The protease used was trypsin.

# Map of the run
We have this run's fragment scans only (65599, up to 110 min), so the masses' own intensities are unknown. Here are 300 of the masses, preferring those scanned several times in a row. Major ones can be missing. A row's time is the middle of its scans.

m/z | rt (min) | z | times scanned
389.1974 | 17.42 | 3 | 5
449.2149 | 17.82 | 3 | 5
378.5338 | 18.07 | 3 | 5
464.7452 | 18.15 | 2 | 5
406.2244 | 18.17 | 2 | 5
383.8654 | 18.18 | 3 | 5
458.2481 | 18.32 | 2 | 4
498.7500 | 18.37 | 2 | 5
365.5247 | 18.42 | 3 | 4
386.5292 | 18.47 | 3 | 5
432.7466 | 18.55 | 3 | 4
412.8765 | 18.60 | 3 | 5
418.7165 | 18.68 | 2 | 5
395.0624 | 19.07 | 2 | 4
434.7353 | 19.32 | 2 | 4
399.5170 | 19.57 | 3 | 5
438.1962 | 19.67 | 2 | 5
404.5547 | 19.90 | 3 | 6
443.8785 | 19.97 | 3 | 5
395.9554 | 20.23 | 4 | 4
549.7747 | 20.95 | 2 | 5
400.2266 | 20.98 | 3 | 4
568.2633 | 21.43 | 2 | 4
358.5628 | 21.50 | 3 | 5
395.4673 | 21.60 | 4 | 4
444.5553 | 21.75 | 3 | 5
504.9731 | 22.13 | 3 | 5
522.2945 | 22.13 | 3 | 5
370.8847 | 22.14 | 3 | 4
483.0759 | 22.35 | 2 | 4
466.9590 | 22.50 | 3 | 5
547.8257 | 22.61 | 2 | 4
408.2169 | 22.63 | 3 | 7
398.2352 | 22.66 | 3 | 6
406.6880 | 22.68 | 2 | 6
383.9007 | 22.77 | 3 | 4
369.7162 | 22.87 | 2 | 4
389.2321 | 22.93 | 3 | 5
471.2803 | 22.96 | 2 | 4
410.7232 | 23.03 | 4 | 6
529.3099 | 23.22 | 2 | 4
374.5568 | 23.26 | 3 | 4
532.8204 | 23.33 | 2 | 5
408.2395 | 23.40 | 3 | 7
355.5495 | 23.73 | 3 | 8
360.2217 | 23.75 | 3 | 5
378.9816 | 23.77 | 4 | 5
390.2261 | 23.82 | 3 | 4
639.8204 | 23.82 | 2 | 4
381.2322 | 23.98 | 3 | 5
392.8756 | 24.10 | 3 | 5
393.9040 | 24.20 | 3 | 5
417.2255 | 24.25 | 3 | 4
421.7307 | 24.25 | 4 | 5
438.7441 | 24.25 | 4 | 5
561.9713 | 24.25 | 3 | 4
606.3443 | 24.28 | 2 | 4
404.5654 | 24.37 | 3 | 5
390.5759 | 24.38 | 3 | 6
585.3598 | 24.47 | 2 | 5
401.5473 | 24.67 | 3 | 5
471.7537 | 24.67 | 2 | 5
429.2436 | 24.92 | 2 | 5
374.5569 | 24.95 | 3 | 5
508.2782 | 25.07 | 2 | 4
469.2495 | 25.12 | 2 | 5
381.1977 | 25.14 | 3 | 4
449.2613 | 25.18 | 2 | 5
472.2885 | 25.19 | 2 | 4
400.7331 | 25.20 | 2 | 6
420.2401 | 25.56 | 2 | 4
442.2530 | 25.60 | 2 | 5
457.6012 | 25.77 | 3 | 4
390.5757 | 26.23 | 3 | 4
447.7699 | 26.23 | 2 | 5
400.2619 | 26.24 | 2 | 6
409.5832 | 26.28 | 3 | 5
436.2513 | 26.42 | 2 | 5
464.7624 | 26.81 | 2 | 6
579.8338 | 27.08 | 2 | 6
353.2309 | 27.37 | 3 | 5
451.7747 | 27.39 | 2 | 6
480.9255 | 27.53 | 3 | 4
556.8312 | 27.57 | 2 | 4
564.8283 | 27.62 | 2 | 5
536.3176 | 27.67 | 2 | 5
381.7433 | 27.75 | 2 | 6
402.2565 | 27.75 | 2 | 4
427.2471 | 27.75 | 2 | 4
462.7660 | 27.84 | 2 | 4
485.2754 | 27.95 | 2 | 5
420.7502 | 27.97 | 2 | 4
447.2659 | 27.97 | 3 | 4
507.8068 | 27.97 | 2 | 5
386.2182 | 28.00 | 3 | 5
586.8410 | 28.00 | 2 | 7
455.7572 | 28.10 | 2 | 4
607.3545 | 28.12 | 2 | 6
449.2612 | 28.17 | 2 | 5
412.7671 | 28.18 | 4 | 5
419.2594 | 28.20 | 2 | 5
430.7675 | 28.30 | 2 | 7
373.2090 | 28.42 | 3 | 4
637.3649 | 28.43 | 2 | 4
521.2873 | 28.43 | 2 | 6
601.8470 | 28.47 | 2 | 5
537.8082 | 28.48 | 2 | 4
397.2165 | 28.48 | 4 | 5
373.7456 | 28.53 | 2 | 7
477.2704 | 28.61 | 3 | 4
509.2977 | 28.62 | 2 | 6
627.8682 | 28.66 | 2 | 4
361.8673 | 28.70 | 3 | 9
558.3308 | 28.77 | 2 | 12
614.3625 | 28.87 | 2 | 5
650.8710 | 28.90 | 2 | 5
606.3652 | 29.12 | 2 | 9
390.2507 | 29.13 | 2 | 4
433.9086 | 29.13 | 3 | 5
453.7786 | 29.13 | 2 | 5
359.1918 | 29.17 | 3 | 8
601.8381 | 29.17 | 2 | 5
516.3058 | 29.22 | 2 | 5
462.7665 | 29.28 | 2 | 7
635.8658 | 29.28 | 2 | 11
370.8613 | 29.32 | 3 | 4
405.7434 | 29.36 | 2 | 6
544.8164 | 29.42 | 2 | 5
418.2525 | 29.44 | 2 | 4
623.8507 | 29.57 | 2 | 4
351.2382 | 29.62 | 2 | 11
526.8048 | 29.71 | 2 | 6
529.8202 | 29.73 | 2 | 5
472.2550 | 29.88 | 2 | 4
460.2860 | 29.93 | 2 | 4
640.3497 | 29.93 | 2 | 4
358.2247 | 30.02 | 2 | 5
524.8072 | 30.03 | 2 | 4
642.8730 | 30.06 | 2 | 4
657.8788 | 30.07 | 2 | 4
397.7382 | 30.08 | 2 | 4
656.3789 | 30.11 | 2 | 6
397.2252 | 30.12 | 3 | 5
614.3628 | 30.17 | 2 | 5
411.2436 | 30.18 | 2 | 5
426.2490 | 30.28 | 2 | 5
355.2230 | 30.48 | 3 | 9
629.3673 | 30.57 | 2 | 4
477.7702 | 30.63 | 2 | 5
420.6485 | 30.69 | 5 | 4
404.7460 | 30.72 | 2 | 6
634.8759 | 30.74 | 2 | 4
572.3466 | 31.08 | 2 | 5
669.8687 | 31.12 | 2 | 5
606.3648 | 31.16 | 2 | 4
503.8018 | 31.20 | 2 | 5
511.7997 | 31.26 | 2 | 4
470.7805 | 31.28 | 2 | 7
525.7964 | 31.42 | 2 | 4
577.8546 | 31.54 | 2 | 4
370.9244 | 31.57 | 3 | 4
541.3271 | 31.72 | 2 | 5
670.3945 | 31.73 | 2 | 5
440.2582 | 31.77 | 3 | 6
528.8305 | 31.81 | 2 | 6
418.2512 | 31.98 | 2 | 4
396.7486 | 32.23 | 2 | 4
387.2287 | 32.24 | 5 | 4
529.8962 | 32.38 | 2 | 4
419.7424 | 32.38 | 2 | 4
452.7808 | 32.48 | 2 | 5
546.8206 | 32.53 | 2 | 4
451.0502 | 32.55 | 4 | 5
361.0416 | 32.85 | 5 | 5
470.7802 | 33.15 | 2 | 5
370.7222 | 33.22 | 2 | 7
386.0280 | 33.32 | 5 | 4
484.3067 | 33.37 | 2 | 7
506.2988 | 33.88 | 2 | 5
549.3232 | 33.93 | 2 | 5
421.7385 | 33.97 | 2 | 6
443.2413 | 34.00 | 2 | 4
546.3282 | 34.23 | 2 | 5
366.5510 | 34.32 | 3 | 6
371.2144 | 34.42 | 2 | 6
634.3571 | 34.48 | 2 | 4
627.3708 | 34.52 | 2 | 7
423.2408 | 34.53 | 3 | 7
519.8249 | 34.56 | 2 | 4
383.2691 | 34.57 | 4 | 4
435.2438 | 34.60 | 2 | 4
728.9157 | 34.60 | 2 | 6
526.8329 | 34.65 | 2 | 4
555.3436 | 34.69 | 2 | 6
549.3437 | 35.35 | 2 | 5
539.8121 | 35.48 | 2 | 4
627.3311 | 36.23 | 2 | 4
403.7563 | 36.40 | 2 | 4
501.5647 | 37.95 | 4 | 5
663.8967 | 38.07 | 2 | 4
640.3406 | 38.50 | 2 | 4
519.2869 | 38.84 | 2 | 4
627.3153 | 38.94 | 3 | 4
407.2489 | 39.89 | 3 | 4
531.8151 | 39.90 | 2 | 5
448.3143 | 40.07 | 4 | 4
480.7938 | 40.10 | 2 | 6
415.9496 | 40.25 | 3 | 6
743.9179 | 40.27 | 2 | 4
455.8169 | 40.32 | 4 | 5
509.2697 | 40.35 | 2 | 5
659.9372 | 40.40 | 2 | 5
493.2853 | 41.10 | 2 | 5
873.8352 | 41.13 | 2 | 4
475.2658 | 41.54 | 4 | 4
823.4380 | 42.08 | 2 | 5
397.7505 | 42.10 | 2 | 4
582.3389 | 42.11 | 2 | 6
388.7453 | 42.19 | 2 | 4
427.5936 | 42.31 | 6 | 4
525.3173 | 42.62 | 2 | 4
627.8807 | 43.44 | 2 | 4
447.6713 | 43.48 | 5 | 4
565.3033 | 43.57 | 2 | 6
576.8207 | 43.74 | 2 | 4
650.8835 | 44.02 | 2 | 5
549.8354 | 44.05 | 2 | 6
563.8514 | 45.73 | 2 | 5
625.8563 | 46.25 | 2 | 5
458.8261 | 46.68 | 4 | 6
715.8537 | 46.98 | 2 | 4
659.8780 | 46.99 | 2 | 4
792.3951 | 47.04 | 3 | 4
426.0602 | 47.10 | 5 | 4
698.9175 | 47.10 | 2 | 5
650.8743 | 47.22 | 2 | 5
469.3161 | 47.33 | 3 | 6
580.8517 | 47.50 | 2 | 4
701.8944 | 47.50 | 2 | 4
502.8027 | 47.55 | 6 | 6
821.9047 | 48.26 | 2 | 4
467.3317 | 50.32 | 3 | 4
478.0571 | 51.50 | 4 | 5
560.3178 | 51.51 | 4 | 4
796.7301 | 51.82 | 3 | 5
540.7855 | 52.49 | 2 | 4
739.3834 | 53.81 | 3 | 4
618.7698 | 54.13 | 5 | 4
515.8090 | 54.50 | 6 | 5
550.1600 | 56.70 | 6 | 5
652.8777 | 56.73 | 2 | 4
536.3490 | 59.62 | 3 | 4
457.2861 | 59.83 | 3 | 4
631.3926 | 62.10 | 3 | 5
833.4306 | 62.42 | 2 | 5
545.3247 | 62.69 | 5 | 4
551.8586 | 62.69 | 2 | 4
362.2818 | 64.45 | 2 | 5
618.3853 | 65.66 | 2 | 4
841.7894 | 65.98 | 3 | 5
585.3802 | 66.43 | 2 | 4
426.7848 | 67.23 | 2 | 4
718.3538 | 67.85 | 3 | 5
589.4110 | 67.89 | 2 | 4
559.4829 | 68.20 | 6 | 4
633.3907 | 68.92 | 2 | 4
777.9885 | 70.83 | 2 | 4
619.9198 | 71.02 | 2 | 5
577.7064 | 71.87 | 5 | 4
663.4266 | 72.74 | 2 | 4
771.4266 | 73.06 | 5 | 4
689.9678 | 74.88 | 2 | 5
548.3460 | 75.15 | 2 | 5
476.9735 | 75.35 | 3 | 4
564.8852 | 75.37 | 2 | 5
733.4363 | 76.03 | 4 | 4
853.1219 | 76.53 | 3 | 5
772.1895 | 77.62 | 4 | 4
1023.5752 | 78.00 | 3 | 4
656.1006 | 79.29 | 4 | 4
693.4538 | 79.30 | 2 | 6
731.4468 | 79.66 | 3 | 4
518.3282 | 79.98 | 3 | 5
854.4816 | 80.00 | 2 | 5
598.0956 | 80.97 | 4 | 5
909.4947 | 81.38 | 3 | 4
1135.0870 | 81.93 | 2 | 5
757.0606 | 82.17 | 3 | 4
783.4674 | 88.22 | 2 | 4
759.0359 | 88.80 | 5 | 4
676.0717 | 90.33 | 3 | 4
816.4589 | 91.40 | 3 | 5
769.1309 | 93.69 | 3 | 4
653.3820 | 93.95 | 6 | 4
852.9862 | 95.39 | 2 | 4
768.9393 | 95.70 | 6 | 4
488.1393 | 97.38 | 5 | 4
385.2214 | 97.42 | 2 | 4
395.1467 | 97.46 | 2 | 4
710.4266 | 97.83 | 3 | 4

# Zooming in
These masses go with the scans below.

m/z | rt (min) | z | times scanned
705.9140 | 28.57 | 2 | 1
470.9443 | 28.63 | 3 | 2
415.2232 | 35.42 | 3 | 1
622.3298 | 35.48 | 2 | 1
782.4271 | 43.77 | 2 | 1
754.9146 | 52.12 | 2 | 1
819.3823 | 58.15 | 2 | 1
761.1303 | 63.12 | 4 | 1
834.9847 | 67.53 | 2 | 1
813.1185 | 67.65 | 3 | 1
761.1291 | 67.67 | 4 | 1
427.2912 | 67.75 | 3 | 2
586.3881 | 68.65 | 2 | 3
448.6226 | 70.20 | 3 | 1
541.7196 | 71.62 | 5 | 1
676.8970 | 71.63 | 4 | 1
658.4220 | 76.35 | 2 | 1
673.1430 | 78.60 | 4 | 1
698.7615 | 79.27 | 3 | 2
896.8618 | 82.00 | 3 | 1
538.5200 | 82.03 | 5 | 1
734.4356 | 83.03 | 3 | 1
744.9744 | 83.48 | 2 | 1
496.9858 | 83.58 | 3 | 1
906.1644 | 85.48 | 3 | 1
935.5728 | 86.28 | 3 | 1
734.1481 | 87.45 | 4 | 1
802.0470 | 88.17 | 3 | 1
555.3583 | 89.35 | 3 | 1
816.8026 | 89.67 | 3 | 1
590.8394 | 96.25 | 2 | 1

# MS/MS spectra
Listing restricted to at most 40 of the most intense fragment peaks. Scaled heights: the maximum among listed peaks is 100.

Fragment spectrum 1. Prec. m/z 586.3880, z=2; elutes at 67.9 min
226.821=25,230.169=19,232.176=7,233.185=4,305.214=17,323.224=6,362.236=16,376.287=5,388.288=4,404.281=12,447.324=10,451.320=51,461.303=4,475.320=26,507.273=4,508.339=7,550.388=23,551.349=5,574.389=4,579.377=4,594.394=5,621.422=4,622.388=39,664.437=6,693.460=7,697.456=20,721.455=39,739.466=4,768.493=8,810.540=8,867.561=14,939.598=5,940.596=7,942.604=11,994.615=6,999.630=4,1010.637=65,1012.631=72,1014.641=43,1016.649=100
Fragment matches: {"697.456": "y5", "810.540": "y6 +I", "362.236": "b1 +(tmtpro)-G", "475.320": "b2 +I", "447.324": "a2", "305.214": "whole tag"}
Candidate: (tmtpro)-GIPRLRR [very low, 25%]; else other [moderate, 75%]

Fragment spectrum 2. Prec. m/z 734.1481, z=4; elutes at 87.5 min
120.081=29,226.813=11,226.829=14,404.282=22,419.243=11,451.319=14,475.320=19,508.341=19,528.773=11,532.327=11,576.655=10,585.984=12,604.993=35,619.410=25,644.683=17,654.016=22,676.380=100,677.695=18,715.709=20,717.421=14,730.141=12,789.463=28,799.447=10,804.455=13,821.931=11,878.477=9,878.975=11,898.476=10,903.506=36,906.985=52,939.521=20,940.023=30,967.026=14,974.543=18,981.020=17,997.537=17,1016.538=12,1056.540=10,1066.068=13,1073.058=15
Fragment matches: {"419.243": "y3 +LMR", "532.327": "y4 +L", "676.380": "y6 +GS", "789.463": "y7 +L", "903.506": "y8 +N", "974.543": "y9 +A", "939.521": "y17++", "404.282": "b1 +(tmtpro)-V", "475.320": "b2 +A", "717.421": "b4 +QN", "804.455": "b5 +S", "1056.540": "b7 +HD", "528.773": "b7++", "821.931": "b12++", "878.477": "b13++ +L", "585.984": "b13+++", "906.985": "b14++ +G", "604.993": "b14+++", "654.016": "b15+++ +F", "677.695": "b16+++ +A", "1073.058": "b17++ +N", "715.709": "b17+++", "898.476": "b14-NH3++", "120.081": "F immonium", "878.975": "b13++ M+1", "940.023": "y17++ M+1"}
Candidate: (tmtpro)-VAQNSHDYRPLGLGFANLGSLLMR [very high, 99%]

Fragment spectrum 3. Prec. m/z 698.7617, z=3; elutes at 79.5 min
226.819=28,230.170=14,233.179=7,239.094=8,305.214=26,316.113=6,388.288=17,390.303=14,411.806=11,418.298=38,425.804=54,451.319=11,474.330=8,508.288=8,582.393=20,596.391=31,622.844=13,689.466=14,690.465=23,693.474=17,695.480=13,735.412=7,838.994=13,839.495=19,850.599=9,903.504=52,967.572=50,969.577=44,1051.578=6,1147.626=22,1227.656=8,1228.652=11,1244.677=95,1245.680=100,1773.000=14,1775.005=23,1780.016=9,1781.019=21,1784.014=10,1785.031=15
Fragment matches: {"508.288": "y4", "735.412": "y6 +VQ", "903.504": "y8 +PA", "1147.626": "y10 +PF", "1244.677": "y11 +P", "622.844": "y11++", "838.994": "y12++ +K(tmtpro)", "418.298": "b1 +(tmtpro)-L", "850.599": "b2 +K(tmtpro)", "425.804": "b2++", "474.330": "b3++ +P", "596.391": "b5++ +PF", "1227.656": "y11-NH3", "390.303": "a1", "305.214": "whole tag", "839.495": "y12++ M+1", "1228.652": "y11-NH3 M+1", "1245.680": "y11 M+1"}
Candidate: (tmtpro)-LK(tmtpro)PPFPAVQGYLR [very high, 99%]

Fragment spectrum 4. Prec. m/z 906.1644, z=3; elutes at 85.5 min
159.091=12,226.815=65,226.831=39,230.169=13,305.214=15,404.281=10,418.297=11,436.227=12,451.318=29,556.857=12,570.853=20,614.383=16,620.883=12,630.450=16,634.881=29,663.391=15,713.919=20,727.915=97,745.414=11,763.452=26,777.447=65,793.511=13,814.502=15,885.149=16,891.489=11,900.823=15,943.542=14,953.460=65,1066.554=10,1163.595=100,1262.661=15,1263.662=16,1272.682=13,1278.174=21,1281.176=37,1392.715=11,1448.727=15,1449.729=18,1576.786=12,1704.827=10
Fragment matches: {"436.227": "y4", "953.460": "y8", "1163.595": "y10 +PL", "1262.661": "y11 +V", "1448.727": "y13 +GE", "1576.786": "y14 +Q", "1704.827": "y15 +Q", "570.853": "b4++", "634.881": "b5++ +Q", "663.391": "b6++ +G", "727.915": "b7++ +E", "777.447": "b8++ +V", "159.091": "W immonium", "305.214": "whole tag", "1263.662": "y11 M+1", "1449.729": "y13 M+1"}
Candidate: (tmtpro)-QK(tmtpro)FQQGEVPLPSFWGGFR [very high, 99%]

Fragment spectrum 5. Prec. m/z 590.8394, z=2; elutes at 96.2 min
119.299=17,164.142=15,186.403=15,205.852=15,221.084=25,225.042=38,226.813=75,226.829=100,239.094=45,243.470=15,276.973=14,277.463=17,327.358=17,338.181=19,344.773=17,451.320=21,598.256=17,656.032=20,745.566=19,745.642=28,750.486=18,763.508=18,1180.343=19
Fragment matches: no ion series assigned
Candidate: none found

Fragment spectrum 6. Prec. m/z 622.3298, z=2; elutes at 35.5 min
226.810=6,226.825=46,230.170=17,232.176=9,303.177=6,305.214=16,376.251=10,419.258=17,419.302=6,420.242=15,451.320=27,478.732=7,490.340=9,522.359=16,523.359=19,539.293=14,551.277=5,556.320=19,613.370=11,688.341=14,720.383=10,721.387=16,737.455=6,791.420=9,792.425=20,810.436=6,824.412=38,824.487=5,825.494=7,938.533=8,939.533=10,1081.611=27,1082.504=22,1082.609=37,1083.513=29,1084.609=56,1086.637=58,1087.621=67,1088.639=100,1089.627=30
Fragment matches: {"556.320": "y5", "824.412": "y7 +MH", "420.242": "b1 +(tmtpro)-D", "551.277": "b2 +M", "688.341": "b3 +H", "478.732": "b6++ +PGN", "539.293": "y5-NH3", "305.214": "whole tag"}
Candidate: (tmtpro)-DMHPGNLR [high, 90%]

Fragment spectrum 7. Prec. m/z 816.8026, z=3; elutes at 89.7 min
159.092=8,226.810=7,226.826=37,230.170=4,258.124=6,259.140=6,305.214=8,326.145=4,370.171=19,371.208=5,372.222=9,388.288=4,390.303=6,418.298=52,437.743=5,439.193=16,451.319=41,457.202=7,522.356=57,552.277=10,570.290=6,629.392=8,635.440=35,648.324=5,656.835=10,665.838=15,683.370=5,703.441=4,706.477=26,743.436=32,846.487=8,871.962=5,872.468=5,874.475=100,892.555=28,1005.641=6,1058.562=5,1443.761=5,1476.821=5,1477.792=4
Fragment matches: {"451.319": "y1 +K(tmtpro)", "522.356": "y2 +A", "635.440": "y3 +L", "706.477": "y4 +A", "892.555": "y5 +W", "1005.641": "y6 +I", "418.298": "b1 +(tmtpro)-L", "629.392": "b3 +PN", "743.436": "b4 +N", "874.475": "b5 +M", "1058.562": "b7 +PS", "1443.761": "b11", "390.303": "a1", "846.487": "a5", "258.124": "internal WA", "326.145": "internal PNN", "370.171": "internal PSGQ", "371.208": "internal IWA", "457.202": "internal PSGQS", "570.290": "internal PSGQSL", "159.092": "W immonium", "305.214": "whole tag"}
Candidate: (tmtpro)-LPNNMPSGQSLIWALAK(tmtpro) [very high, 99%]

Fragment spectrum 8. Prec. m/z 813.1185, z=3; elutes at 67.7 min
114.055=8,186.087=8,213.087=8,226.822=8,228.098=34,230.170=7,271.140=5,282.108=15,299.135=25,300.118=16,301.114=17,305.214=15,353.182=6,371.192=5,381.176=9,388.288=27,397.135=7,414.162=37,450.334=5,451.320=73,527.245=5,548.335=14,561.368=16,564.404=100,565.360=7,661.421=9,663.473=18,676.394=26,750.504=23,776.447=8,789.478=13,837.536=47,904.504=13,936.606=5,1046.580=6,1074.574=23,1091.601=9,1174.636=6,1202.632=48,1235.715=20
Fragment matches: {"451.320": "y1 +K(tmtpro)", "564.404": "y2 +L", "663.473": "y3 +V", "750.504": "y4 +S", "837.536": "y5 +S", "936.606": "y6 +V", "1235.715": "y9 +PDS", "114.055": "b1 +(ac)-A", "228.098": "b2 +N", "299.135": "b3 +A", "414.162": "b4 +D", "527.245": "b5 +L", "1074.574": "b7 +DK(tmtpro)", "1202.632": "b8 +Q", "282.108": "b3-NH3", "397.135": "b4-NH3", "271.140": "a3", "1046.580": "a7", "1174.636": "a8", "186.087": "internal NA", "213.087": "internal PD", "300.118": "internal PDS", "301.114": "internal NAD", "548.335": "internal DK(tmtpro)", "561.368": "internal K(tmtpro)Q", "661.421": "internal LDK(tmtpro)", "676.394": "internal DK(tmtpro)Q", "776.447": "internal DLDK(tmtpro)", "789.478": "internal LDK(tmtpro)Q", "305.214": "whole tag"}
Candidate: (ac)-ANADLDK(tmtpro)QPDSVSSVLK(tmtpro) [very high, 99%]

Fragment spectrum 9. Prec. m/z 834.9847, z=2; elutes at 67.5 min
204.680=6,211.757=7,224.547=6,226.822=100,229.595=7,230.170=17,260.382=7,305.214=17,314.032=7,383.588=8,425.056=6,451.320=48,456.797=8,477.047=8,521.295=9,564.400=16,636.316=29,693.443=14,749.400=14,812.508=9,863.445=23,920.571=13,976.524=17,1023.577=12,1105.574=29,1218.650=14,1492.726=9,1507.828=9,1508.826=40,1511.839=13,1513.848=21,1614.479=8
Fragment matches: {"451.320": "y1 +K(tmtpro)", "564.400": "y2 +I", "693.443": "y3 +E", "920.571": "y5 +NL", "521.295": "b2 +(tmtpro)-SE", "636.316": "b3 +D", "749.400": "b4 +L", "863.445": "b5 +N", "976.524": "b6 +L", "1105.574": "b7 +E", "1218.650": "b8 +I", "305.214": "whole tag"}
Candidate: (tmtpro)-SEDLNLEIK(tmtpro) [very high, 99%]

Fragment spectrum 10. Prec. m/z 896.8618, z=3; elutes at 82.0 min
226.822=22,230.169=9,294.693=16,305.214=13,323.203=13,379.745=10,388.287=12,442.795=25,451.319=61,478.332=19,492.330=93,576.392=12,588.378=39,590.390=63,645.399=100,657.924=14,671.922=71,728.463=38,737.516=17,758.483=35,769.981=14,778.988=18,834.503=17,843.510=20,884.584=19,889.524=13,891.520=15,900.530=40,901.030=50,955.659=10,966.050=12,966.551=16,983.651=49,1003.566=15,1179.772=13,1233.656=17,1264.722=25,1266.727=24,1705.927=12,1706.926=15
Fragment matches: {"451.319": "y1 +K(tmtpro)", "588.378": "y2 +H", "294.693": "y2++", "645.399": "y3 +G", "323.203": "y3++", "758.483": "y4 +I", "379.745": "y4++", "889.524": "y5 +M", "1003.566": "y6 +N", "1233.656": "y8 +TE", "1705.927": "y12", "737.516": "b1 +(tmtpro)-K(tmtpro)", "884.584": "b2 +F", "442.795": "b2++", "983.651": "b3 +V", "492.330": "b3++", "1179.772": "b5 +PV", "590.390": "b5++", "671.922": "b6++ +Y", "728.463": "b7++ +I", "778.988": "b8++ +T", "843.510": "b9++ +E", "900.530": "b10++ +N", "966.050": "b11++ +M", "769.981": "b8-H2O++", "834.503": "b9-H2O++", "891.520": "b10-H2O++", "955.659": "a3", "305.214": "whole tag", "901.030": "b10++ M+1", "966.551": "b11++ M+1", "1706.926": "y12 M+1"}
Candidate: (tmtpro)-K(tmtpro)FVPVYITENMIGHK(tmtpro) [very high, 99%]

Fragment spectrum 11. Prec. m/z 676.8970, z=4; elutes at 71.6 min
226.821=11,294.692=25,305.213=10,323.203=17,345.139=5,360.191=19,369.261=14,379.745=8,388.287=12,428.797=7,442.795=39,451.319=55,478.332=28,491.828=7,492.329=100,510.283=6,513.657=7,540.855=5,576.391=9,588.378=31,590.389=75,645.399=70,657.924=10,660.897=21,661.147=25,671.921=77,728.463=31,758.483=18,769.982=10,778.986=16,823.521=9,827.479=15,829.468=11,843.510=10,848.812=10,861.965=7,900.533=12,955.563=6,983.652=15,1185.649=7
Relative to scan 10, this peptide measures about 16.00 Da heavier. Recurring here: that scan's b10++, y1, y2, y2++, y3, y3++, y4 and y4++.
Fragment matches: {"451.319": "y1 +K(tmtpro)", "588.378": "y2 +H", "294.692": "y2++", "645.399": "y3 +G", "323.203": "y3++", "758.483": "y4 +I", "379.745": "y4++", "510.283": "y6++ +NM(ox)", "369.261": "b1++ +(tmtpro)-K(tmtpro)", "442.795": "b2++ +F", "983.652": "b3 +V", "492.329": "b3++", "540.855": "b4++ +P", "590.389": "b5++ +V", "671.921": "b6++ +Y", "728.463": "b7++ +I", "778.986": "b8++ +T", "843.510": "b9++ +E", "900.533": "b10++ +N", "955.563": "y6-CH4SO", "1185.649": "y8-CH4SO", "769.982": "b8-H2O++", "660.897": "p-CH4SO++++", "345.139": "internal TEN", "360.191": "internal PVY", "305.213": "whole tag", "661.147": "p-CH4SO++++ M+1"}
Candidate: (tmtpro)-K(tmtpro)FVPVYITENM(ox)IGHK(tmtpro) [very high, 99%]

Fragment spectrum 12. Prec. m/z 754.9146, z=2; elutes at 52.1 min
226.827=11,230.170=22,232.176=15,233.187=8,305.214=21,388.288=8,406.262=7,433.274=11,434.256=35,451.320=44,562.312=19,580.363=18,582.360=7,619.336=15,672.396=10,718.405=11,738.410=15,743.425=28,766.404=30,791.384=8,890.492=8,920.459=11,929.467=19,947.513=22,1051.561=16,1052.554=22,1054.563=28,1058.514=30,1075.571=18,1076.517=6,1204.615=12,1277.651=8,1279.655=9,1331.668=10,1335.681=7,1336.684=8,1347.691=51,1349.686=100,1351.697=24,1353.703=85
Fragment matches: {"451.320": "y1 +K(tmtpro)", "580.363": "y2 +E", "743.425": "y3 +Y", "890.492": "y4 +F", "947.513": "y5 +G", "1075.571": "y6 +Q", "434.256": "b1 +(tmtpro)-E", "562.312": "b2 +Q", "619.336": "b3 +G", "766.404": "b4 +F", "929.467": "b5 +Y", "1058.514": "b6 +E", "406.262": "a1", "738.410": "a4", "305.214": "whole tag"}
Candidate: (tmtpro)-EQGFYEK(tmtpro) [very high, 99%]

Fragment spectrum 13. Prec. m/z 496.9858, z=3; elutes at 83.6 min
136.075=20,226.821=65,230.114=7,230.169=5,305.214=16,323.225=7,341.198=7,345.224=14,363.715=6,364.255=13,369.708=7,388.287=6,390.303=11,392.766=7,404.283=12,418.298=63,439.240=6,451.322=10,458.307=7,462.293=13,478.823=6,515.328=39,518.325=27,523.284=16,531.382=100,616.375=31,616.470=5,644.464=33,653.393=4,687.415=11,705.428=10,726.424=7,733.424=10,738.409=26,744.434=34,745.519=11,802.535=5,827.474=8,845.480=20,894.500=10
Fragment matches: {"345.224": "y3 +IGR", "458.307": "y4 +L", "515.328": "y5 +G", "616.375": "y6 +T", "687.415": "y7 +A", "744.434": "y8 +G", "845.480": "y9 +T", "418.298": "b1 +(tmtpro)-I", "531.382": "b2 +L", "644.464": "b3 +I", "745.519": "b4 +T", "802.535": "b5 +G", "726.424": "y8-H2O", "363.715": "y8-H2O++", "827.474": "y9-H2O", "390.303": "a1", "616.470": "a3", "230.114": "internal TGA", "305.214": "whole tag"}
Candidate: (tmtpro)-ILITGATGLIGR [very high, 99%]

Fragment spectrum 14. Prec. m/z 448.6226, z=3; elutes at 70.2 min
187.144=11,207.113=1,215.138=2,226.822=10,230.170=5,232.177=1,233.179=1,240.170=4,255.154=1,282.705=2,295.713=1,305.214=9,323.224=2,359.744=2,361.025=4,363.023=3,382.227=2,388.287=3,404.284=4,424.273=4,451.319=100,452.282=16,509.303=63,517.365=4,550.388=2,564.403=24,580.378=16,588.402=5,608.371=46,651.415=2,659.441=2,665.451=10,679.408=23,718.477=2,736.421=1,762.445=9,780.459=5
Fragment matches: {"451.319": "y1 +K(tmtpro)", "564.403": "y2 +L", "282.705": "y2++", "665.451": "y3 +T", "452.282": "b1 +(tmtpro)-F", "509.303": "b2 +G", "608.371": "b3 +V", "679.408": "b4 +A", "780.459": "b5 +T", "718.477": "y4-H2O", "359.744": "y4-H2O++", "762.445": "b5-H2O", "580.378": "a3", "651.415": "a4", "187.144": "internal TL-CO", "215.138": "internal TL", "305.214": "whole tag"}
Candidate: (tmtpro)-FGVATLK(tmtpro) [very high, 99%]

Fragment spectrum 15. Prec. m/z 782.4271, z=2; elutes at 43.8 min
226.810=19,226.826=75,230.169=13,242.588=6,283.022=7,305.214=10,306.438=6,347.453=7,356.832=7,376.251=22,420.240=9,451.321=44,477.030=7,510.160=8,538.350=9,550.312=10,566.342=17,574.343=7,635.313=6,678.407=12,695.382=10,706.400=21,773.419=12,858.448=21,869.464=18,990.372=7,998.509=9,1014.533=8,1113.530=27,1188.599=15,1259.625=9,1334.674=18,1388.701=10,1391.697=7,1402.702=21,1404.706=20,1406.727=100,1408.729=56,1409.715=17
Fragment matches: {"451.321": "y1 +K(tmtpro)", "566.342": "y2 +D", "695.382": "y3 +Q(deam)", "858.448": "y4 +Y", "1014.533": "y6 +GV", "1188.599": "y8 +SS", "376.251": "b1 +(tmtpro)-A", "550.312": "b3 +SS", "706.400": "b5 +GV", "869.464": "b6 +Y", "998.509": "b7 +Q(deam)", "1113.530": "b8 +D", "678.407": "a5", "773.419": "p-H2O++", "305.214": "whole tag"}
Candidate: (tmtpro)-ASSGVYQ(deam)DK(tmtpro) [very high, 99%]

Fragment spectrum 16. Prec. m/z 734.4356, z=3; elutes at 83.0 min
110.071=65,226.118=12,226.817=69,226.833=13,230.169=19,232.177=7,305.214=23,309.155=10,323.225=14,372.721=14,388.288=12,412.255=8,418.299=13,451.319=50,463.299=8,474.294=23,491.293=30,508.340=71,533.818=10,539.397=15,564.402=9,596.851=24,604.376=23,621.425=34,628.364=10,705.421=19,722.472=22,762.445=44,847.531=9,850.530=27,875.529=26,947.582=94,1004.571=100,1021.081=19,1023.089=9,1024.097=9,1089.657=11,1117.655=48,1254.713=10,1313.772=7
Fragment matches: {"451.319": "y1 +K(tmtpro)", "508.340": "y2 +G", "621.425": "y3 +L", "722.472": "y4 +T", "850.530": "y6 +GA", "947.582": "y7 +P", "474.294": "y7++", "491.293": "b1 +(tmtpro)-W", "604.376": "b2 +L", "705.421": "b3 +T", "762.445": "b4 +G", "875.529": "b5 +I", "1004.571": "b6 +E", "1117.655": "b7 +I", "1254.713": "b8 +H", "533.818": "y8-H2O++", "463.299": "a1", "847.531": "a5", "1089.657": "a7", "226.118": "internal PGA", "110.071": "H immonium", "305.214": "whole tag"}
Candidate: (tmtpro)-WLTGIEIHPGATLGK(tmtpro) [very high, 99%]

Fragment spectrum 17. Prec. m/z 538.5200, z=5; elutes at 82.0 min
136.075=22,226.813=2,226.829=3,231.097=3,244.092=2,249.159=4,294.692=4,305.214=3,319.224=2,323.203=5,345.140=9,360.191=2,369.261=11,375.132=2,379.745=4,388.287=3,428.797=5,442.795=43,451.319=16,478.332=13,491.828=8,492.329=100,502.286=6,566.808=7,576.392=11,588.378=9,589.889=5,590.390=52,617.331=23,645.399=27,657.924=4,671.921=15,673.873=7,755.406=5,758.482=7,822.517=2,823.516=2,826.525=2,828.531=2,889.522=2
Same neutral mass as scan 10, at another charge and at about the same time. Shared peaks include scan 10's y1, y2, y2++, y3, y3++, y4, y4++ and y5.
Fragment matches: {"451.319": "y1 +K(tmtpro)", "588.378": "y2 +H", "294.692": "y2++", "645.399": "y3 +G", "323.203": "y3++", "758.482": "y4 +I", "379.745": "y4++", "889.522": "y5 +M", "502.286": "y6++ +N", "566.808": "y7++ +E", "617.331": "y8++ +T", "673.873": "y9++ +I", "755.406": "y10++ +Y", "369.261": "b1++ +(tmtpro)-K(tmtpro)", "442.795": "b2++ +F", "492.329": "b3++ +V", "590.390": "b5++ +PV", "671.921": "b6++ +Y", "231.097": "internal TE", "244.092": "internal EN", "345.140": "internal TEN", "360.191": "internal PVY", "375.132": "internal ENM", "136.075": "Y immonium", "305.214": "whole tag"}
Candidate: (tmtpro)-K(tmtpro)FVPVYITENMIGHK(tmtpro) [very high, 99%]

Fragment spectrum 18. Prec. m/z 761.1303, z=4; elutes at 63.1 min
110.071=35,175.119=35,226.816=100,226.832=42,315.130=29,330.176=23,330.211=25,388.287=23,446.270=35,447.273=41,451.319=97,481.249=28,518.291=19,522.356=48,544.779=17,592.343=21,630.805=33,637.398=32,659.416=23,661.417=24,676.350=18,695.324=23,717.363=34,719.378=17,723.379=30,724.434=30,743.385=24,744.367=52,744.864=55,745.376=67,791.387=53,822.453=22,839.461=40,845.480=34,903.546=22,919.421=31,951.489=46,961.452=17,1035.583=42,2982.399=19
Fragment matches: {"451.319": "y1 +K(tmtpro)", "522.356": "y2 +A", "659.416": "y3 +H", "330.211": "y3++", "845.480": "y5 +GE", "592.343": "b3 +(tmtpro)-GVM", "723.379": "b4 +M", "822.453": "b5 +V", "951.489": "b6 +E", "544.779": "b7++ +H", "630.805": "b9++ +GD", "695.324": "b10++ +E", "744.864": "b11++ +V", "919.421": "b14++ +YEG", "110.071": "H immonium"}
Candidate: (tmtpro)-GVMMVEHGDEVYEGM(ox)IVGEHAK(tmtpro) [very high, 99%]

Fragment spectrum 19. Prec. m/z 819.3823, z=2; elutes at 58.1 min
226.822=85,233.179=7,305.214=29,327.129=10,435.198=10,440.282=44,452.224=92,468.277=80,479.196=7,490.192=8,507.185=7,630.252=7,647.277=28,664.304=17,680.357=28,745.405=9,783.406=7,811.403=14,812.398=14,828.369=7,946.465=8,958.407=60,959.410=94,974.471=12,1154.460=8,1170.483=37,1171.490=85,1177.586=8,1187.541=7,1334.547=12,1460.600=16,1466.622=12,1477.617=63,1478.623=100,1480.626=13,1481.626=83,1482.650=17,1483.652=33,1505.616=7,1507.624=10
Fragment matches: {"452.224": "y3 +NYR", "664.304": "y5 +PD", "958.407": "y7 +MY", "1170.483": "y9 +PD", "468.277": "b1 +(tmtpro)-Y", "680.357": "b3 +PD", "811.403": "b4 +M", "435.198": "y3-NH3", "647.277": "y5-NH3", "440.282": "a1", "783.406": "a4", "327.129": "internal PDN", "490.192": "internal YPDN", "305.214": "whole tag"}
Candidate: (tmtpro)-YPDMYPDNYR [very high, 99%]

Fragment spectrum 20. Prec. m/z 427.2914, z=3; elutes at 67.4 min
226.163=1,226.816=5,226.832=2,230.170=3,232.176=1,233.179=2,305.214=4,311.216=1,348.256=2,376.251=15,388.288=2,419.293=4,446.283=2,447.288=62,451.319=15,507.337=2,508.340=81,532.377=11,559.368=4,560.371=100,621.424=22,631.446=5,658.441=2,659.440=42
Fragment matches: {"451.319": "y1 +K(tmtpro)", "226.163": "y1++", "508.340": "y2 +G", "621.424": "y3 +L", "311.216": "y3++", "376.251": "b1 +(tmtpro)-A", "447.288": "b2 +A", "560.371": "b3 +L", "659.440": "b4 +V", "348.256": "a1", "419.293": "a2", "532.377": "a3", "631.446": "a4", "305.214": "whole tag"}
Candidate: (tmtpro)-AALVLGK(tmtpro) [high, 95%]

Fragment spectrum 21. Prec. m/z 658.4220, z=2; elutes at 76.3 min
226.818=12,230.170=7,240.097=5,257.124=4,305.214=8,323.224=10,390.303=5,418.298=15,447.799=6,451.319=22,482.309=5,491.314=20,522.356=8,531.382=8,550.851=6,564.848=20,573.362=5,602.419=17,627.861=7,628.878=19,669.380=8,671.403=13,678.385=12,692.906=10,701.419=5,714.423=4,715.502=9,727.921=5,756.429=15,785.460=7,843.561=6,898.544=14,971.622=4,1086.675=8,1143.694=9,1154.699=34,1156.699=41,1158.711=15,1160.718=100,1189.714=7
Fragment matches: {"714.423": "y6", "785.460": "y7 +A", "898.544": "y8 +L", "418.298": "b1 +(tmtpro)-L", "531.382": "b2 +L", "602.419": "b3 +A", "715.502": "b4 +I", "843.561": "b5 +Q", "971.622": "b6 +Q", "390.303": "a1", "305.214": "whole tag"}
Candidate: (tmtpro)-LLAIQQLGR [very high, 99%]

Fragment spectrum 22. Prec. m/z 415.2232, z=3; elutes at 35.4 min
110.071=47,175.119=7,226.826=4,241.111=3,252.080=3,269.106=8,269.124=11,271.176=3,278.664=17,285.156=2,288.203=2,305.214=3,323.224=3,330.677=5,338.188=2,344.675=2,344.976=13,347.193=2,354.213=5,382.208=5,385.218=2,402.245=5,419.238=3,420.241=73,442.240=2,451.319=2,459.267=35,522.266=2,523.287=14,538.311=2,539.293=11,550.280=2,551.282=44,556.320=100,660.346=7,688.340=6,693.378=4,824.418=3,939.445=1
The same neutral mass as scan 6, at another charge and at about the same time. The peaks in common include scan 6's b1, b2, b3, y5 and y7.
Fragment matches: {"175.119": "y1 +R", "288.203": "y2 +L", "402.245": "y3 +N", "459.267": "y4 +G", "556.320": "y5 +P", "278.664": "y5++", "693.378": "y6 +H", "347.193": "y6++", "824.418": "y7 +M", "420.241": "b1 +(tmtpro)-D", "551.282": "b2 +M", "688.340": "b3 +H", "344.675": "b3++", "271.176": "y2-NH3", "385.218": "y3-NH3", "442.240": "y4-NH3", "539.293": "y5-NH3", "523.287": "a2", "660.346": "a3", "241.111": "internal MH-CO", "269.106": "internal MH", "269.124": "internal PGN", "285.156": "internal GNL", "382.208": "internal PGNL", "110.071": "H immonium", "305.214": "whole tag"}
Candidate: (tmtpro)-DMHPGNLR [very high, 99%]

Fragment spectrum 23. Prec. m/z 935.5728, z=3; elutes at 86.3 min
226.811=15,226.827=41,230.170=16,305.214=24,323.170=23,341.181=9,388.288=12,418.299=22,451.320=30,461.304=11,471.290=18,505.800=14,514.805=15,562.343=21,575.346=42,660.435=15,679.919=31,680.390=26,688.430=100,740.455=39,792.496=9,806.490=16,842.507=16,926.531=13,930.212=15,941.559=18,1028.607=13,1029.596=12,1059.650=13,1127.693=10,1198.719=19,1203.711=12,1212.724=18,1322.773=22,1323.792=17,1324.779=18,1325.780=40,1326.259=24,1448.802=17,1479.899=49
Fragment matches: {"451.320": "y1 +K(tmtpro)", "1127.693": "y4 +EK(tmtpro)D", "1198.719": "y5 +A", "1479.899": "y8 +PAL", "740.455": "y8++", "461.304": "b2 +(tmtpro)-GV", "575.346": "b3 +N", "688.430": "b4 +L", "842.507": "b6 +PG", "1028.607": "b8 +VS", "1212.724": "b10 +IA", "660.435": "a4", "341.181": "internal PGVS", "305.214": "whole tag"}
Candidate: (tmtpro)-GVNLPGVSIALPALAEK(tmtpro)DK(tmtpro) [very high, 99%]

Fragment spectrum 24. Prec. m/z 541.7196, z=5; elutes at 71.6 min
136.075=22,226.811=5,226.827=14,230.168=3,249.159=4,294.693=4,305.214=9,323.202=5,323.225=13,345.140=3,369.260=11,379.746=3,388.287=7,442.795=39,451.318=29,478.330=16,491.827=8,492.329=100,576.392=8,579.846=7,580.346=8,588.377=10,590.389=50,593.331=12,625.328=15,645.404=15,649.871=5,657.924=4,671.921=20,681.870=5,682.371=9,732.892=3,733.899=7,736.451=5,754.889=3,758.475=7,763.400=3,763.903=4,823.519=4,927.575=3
Same neutral mass as scan 11, at another charge and at about the same time. Recurring here: that scan's b6++, y1, y2, y2++, y3, y3++, y4 and y4++.
Fragment matches: {"451.318": "y1 +K(tmtpro)", "588.377": "y2 +H", "294.693": "y2++", "645.404": "y3 +G", "323.202": "y3++", "758.475": "y4 +I", "379.746": "y4++", "625.328": "y8++", "681.870": "y9++ +I", "763.400": "y10++ +Y", "369.260": "b1++ +(tmtpro)-K(tmtpro)", "442.795": "b2++ +F", "492.329": "b3++ +V", "590.389": "b5++ +PV", "671.921": "b6++ +Y", "593.331": "y8-CH4SO++", "649.871": "y9-CH4SO++", "754.889": "y10-NH3++", "345.140": "internal TEN", "136.075": "Y immonium", "305.214": "whole tag", "763.903": "y10++ M+1"}
Candidate: (tmtpro)-K(tmtpro)FVPVYITENM(ox)IGHK(tmtpro) [very high, 99%]

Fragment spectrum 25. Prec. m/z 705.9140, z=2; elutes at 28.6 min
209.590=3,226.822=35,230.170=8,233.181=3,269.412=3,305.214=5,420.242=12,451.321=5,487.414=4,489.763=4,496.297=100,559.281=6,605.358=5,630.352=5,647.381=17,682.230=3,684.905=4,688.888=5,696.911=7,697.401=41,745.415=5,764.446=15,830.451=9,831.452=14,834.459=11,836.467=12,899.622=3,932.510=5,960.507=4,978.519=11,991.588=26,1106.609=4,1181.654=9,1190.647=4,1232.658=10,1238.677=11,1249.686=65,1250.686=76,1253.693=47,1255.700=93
Fragment matches: {"451.321": "y1 +K(tmtpro)", "764.446": "y4 +PSE", "991.588": "y6 +AR", "496.297": "y6++", "420.242": "b1 +(tmtpro)-D", "647.381": "b3 +AR", "960.507": "b6 +PSE", "630.352": "b3-NH3", "932.510": "a6", "696.911": "p-H2O++", "697.401": "p-NH3++", "305.214": "whole tag"}
Candidate: (tmtpro)-DARPSEK(tmtpro) [moderate, 80%]; else other [very low, 20%]

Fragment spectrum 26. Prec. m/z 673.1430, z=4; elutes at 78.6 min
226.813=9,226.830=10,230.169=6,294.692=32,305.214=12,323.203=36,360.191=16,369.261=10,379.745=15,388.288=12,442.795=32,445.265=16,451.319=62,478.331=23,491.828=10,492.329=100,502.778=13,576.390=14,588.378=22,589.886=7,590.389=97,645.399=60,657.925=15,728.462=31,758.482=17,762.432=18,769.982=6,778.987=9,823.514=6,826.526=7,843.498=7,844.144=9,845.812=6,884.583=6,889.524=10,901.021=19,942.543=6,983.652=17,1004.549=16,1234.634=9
Compared with scan 17, this peptide measures about 0.98 Da heavier. Shared peaks include that scan's y1, y2, y2++, y3, y3++, y4, y4++ and y5. Moved by the same mass, divided by the ion's charge: that scan's y6++ to 502.778.
Fragment matches: {"451.319": "y1 +K(tmtpro)", "588.378": "y2 +H", "294.692": "y2++", "645.399": "y3 +G", "323.203": "y3++", "758.482": "y4 +I", "379.745": "y4++", "889.524": "y5 +M", "445.265": "y5++", "1004.549": "y6 +N(deam)", "502.778": "y6++", "1234.634": "y8 +TE", "369.261": "b1++ +(tmtpro)-K(tmtpro)", "884.583": "b2 +F", "442.795": "b2++", "983.652": "b3 +V", "492.329": "b3++", "590.389": "b5++ +PV", "728.462": "b7++ +YI", "778.987": "b8++ +T", "901.021": "b10++ +EN(deam)", "769.982": "b8-H2O++", "360.191": "internal PVY", "305.214": "whole tag"}
Candidate: (tmtpro)-K(tmtpro)FVPVYITEN(deam)MIGHK(tmtpro) [very high, 99%]

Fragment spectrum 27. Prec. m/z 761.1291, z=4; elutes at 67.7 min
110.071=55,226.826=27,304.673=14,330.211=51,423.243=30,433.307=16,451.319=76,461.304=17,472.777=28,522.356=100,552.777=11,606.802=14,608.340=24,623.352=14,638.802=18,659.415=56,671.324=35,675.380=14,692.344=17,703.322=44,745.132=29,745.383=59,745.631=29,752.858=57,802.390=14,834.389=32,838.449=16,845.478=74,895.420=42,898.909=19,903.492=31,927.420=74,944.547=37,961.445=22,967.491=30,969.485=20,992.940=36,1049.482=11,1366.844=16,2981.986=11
The same precursor as scan 18, but 5 min later. A modification may sit on another residue here, which would move the fragments between the two sites. Shared peaks include that scan's y1, y2, y3, y3++ and y5.
Fragment matches: {"451.319": "y1 +K(tmtpro)", "522.356": "y2 +A", "659.415": "y3 +H", "330.211": "y3++", "845.478": "y5 +GE", "423.243": "y5++", "944.547": "y6 +V", "472.777": "y6++", "623.352": "y9++ +GMI", "969.485": "y15++", "692.344": "y16+++ +H", "461.304": "b2 +(tmtpro)-GV", "608.340": "b3 +M(ox)", "838.449": "b5 +MV", "967.491": "b6 +E", "552.777": "b7++ +H", "638.802": "b9++ +GD", "703.322": "b10++ +E", "752.858": "b11++ +V", "834.389": "b12++ +Y", "898.909": "b13++ +E", "927.420": "b14++ +G", "992.940": "b15++ +M", "1049.482": "b16++ +I", "675.380": "b4-CH4SO", "903.492": "b6-CH4SO", "433.307": "a2", "745.132": "p-CH4SO++++", "110.071": "H immonium", "745.383": "p-CH4SO++++ M+1", "745.631": "p-CH4SO++++ M+2"}
Candidate: (tmtpro)-GVM(ox)MVEHGDEVYEGMIVGEHAK(tmtpro) [very high, 99%]

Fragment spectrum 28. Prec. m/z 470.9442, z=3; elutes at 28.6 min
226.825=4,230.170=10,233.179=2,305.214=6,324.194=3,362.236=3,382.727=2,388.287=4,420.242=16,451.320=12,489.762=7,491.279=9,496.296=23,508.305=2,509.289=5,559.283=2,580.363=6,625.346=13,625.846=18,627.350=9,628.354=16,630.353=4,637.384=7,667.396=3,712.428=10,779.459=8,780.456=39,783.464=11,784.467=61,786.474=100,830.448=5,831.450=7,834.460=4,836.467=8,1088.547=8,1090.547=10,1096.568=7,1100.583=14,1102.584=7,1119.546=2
Fragment matches: {"451.320": "y1 +K(tmtpro)", "580.363": "y2 +E", "667.396": "y3 +S", "382.727": "y4++ +P", "496.296": "y6++ +AR", "420.242": "b1 +(tmtpro)-D", "491.279": "b2 +A", "324.194": "b3++ +R", "630.353": "b3-NH3", "305.214": "whole tag"}
Candidate: (tmtpro)-DARPSEK(tmtpro) [very high, 99%]

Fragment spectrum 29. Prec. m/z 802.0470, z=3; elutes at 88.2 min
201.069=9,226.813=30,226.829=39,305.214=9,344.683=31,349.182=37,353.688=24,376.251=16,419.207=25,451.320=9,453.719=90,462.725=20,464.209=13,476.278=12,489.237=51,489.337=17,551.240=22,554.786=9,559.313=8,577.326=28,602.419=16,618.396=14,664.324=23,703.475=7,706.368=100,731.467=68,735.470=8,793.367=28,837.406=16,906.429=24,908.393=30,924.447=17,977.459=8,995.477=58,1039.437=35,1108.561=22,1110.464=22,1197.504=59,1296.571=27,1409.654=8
Fragment matches: {"349.182": "y3 +SSR", "464.209": "y4 +D", "551.240": "y5 +S", "664.324": "y6 +I", "793.367": "y7 +E", "908.393": "y8 +D", "1039.437": "y9 +M", "1110.464": "y10 +A", "1197.504": "y11 +S", "1296.571": "y12 +V", "1409.654": "y13 +L", "476.278": "b2 +(tmtpro)-GN", "577.326": "b3 +T", "706.368": "b4 +E", "837.406": "b5 +M", "924.447": "b6 +S", "995.477": "b7 +A", "1108.561": "b8 +L", "559.313": "b3-H2O", "906.429": "b6-H2O", "977.459": "b7-H2O", "305.214": "whole tag"}
Candidate: (tmtpro)-GNTEMSALVSAMDEISDSSR [very high, 99%]

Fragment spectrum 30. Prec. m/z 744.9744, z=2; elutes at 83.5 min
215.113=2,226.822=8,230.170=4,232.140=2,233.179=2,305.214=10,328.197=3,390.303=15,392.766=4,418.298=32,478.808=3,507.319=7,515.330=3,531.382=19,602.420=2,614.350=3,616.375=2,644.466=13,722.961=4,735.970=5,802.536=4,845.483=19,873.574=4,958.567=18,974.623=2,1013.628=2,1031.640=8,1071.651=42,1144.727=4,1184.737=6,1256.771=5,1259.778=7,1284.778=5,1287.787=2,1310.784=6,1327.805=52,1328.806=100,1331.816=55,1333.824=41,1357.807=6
Same neutral mass as scan 13, in a different charge state and at about the same time. Recurring here: that scan's b1, b2, b3, b5, y5, y6 and y9.
Fragment matches: {"232.140": "y2 +GR", "515.330": "y5 +GLI", "616.375": "y6 +T", "845.483": "y9 +TGA", "958.567": "y10 +I", "1071.651": "y11 +L", "418.298": "b1 +(tmtpro)-I", "531.382": "b2 +L", "644.466": "b3 +I", "802.536": "b5 +TG", "873.574": "b6 +A", "974.623": "b7 +T", "1031.640": "b8 +G", "1144.727": "b9 +L", "215.113": "y2-NH3", "328.197": "y3-NH3", "1013.628": "b8-H2O", "390.303": "a1", "735.970": "p-H2O++", "305.214": "whole tag"}
Candidate: (tmtpro)-ILITGATGLIGR [very high, 99%]

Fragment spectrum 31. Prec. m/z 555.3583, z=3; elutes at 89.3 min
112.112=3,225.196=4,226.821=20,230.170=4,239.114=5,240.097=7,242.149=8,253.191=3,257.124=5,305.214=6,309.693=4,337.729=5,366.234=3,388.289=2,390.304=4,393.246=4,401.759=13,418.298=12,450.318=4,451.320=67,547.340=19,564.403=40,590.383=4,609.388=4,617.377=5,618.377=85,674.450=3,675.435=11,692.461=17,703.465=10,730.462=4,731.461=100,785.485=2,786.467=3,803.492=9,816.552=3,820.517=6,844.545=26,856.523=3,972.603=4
Fragment matches: {"451.320": "y1 +K(tmtpro)", "564.403": "y2 +L", "692.461": "y3 +Q", "820.517": "y4 +Q", "418.298": "b1 +(tmtpro)-I", "547.340": "b2 +E", "618.377": "b3 +A", "731.461": "b4 +L", "844.545": "b5 +I", "972.603": "b6 +Q", "674.450": "y3-H2O", "675.435": "y3-NH3", "803.492": "y4-NH3", "390.304": "a1", "590.383": "a3", "703.465": "a4", "816.552": "a5", "242.149": "internal IQ", "257.124": "internal QQ", "305.214": "whole tag"}
Candidate: (tmtpro)-IEALIQQLK(tmtpro) [very high, 99%]

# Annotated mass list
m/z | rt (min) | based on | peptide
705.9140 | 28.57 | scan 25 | (tmtpro)-DARPSEK(tmtpro) (uncertain)
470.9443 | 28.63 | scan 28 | (tmtpro)-DARPSEK(tmtpro)
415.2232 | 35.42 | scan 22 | (tmtpro)-DMHPGNLR
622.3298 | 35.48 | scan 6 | (tmtpro)-DMHPGNLR
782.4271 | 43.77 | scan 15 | (tmtpro)-ASSGVYQ(deam)DK(tmtpro)
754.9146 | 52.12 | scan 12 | (tmtpro)-EQGFYEK(tmtpro)
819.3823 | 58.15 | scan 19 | (tmtpro)-YPDMYPDNYR
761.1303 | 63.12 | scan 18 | (tmtpro)-GVMMVEHGDEVYEGM(ox)IVGEHAK(tmtpro)
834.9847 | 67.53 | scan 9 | (tmtpro)-SEDLNLEIK(tmtpro)
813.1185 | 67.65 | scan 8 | (ac)-ANADLDK(tmtpro)QPDSVSSVLK(tmtpro)
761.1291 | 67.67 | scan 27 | (tmtpro)-GVM(ox)MVEHGDEVYEGMIVGEHAK(tmtpro)
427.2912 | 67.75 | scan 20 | (tmtpro)-AALVLGK(tmtpro)
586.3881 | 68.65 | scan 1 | (tmtpro)-GIPRLRR (only a guess)
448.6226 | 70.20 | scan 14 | (tmtpro)-FGVATLK(tmtpro)
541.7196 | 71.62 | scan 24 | (tmtpro)-K(tmtpro)FVPVYITENM(ox)IGHK(tmtpro)
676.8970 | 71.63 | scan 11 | (tmtpro)-K(tmtpro)FVPVYITENM(ox)IGHK(tmtpro)
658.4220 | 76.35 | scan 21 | (tmtpro)-LLAIQQLGR
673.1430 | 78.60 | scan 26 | (tmtpro)-K(tmtpro)FVPVYITEN(deam)MIGHK(tmtpro)
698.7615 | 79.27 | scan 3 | (tmtpro)-LK(tmtpro)PPFPAVQGYLR
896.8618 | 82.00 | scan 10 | (tmtpro)-K(tmtpro)FVPVYITENMIGHK(tmtpro)
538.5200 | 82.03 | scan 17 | (tmtpro)-K(tmtpro)FVPVYITENMIGHK(tmtpro)
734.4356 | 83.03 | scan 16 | (tmtpro)-WLTGIEIHPGATLGK(tmtpro)
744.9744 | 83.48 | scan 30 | (tmtpro)-ILITGATGLIGR
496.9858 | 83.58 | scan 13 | (tmtpro)-ILITGATGLIGR
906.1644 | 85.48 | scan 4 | (tmtpro)-QK(tmtpro)FQQGEVPLPSFWGGFR
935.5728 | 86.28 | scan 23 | (tmtpro)-GVNLPGVSIALPALAEK(tmtpro)DK(tmtpro)
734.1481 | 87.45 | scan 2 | (tmtpro)-VAQNSHDYRPLGLGFANLGSLLMR
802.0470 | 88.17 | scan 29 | (tmtpro)-GNTEMSALVSAMDEISDSSR
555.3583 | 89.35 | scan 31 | (tmtpro)-IEALIQQLK(tmtpro)
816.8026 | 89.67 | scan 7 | (tmtpro)-LPNNMPSGQSLIWALAK(tmtpro)
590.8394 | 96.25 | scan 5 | not assigned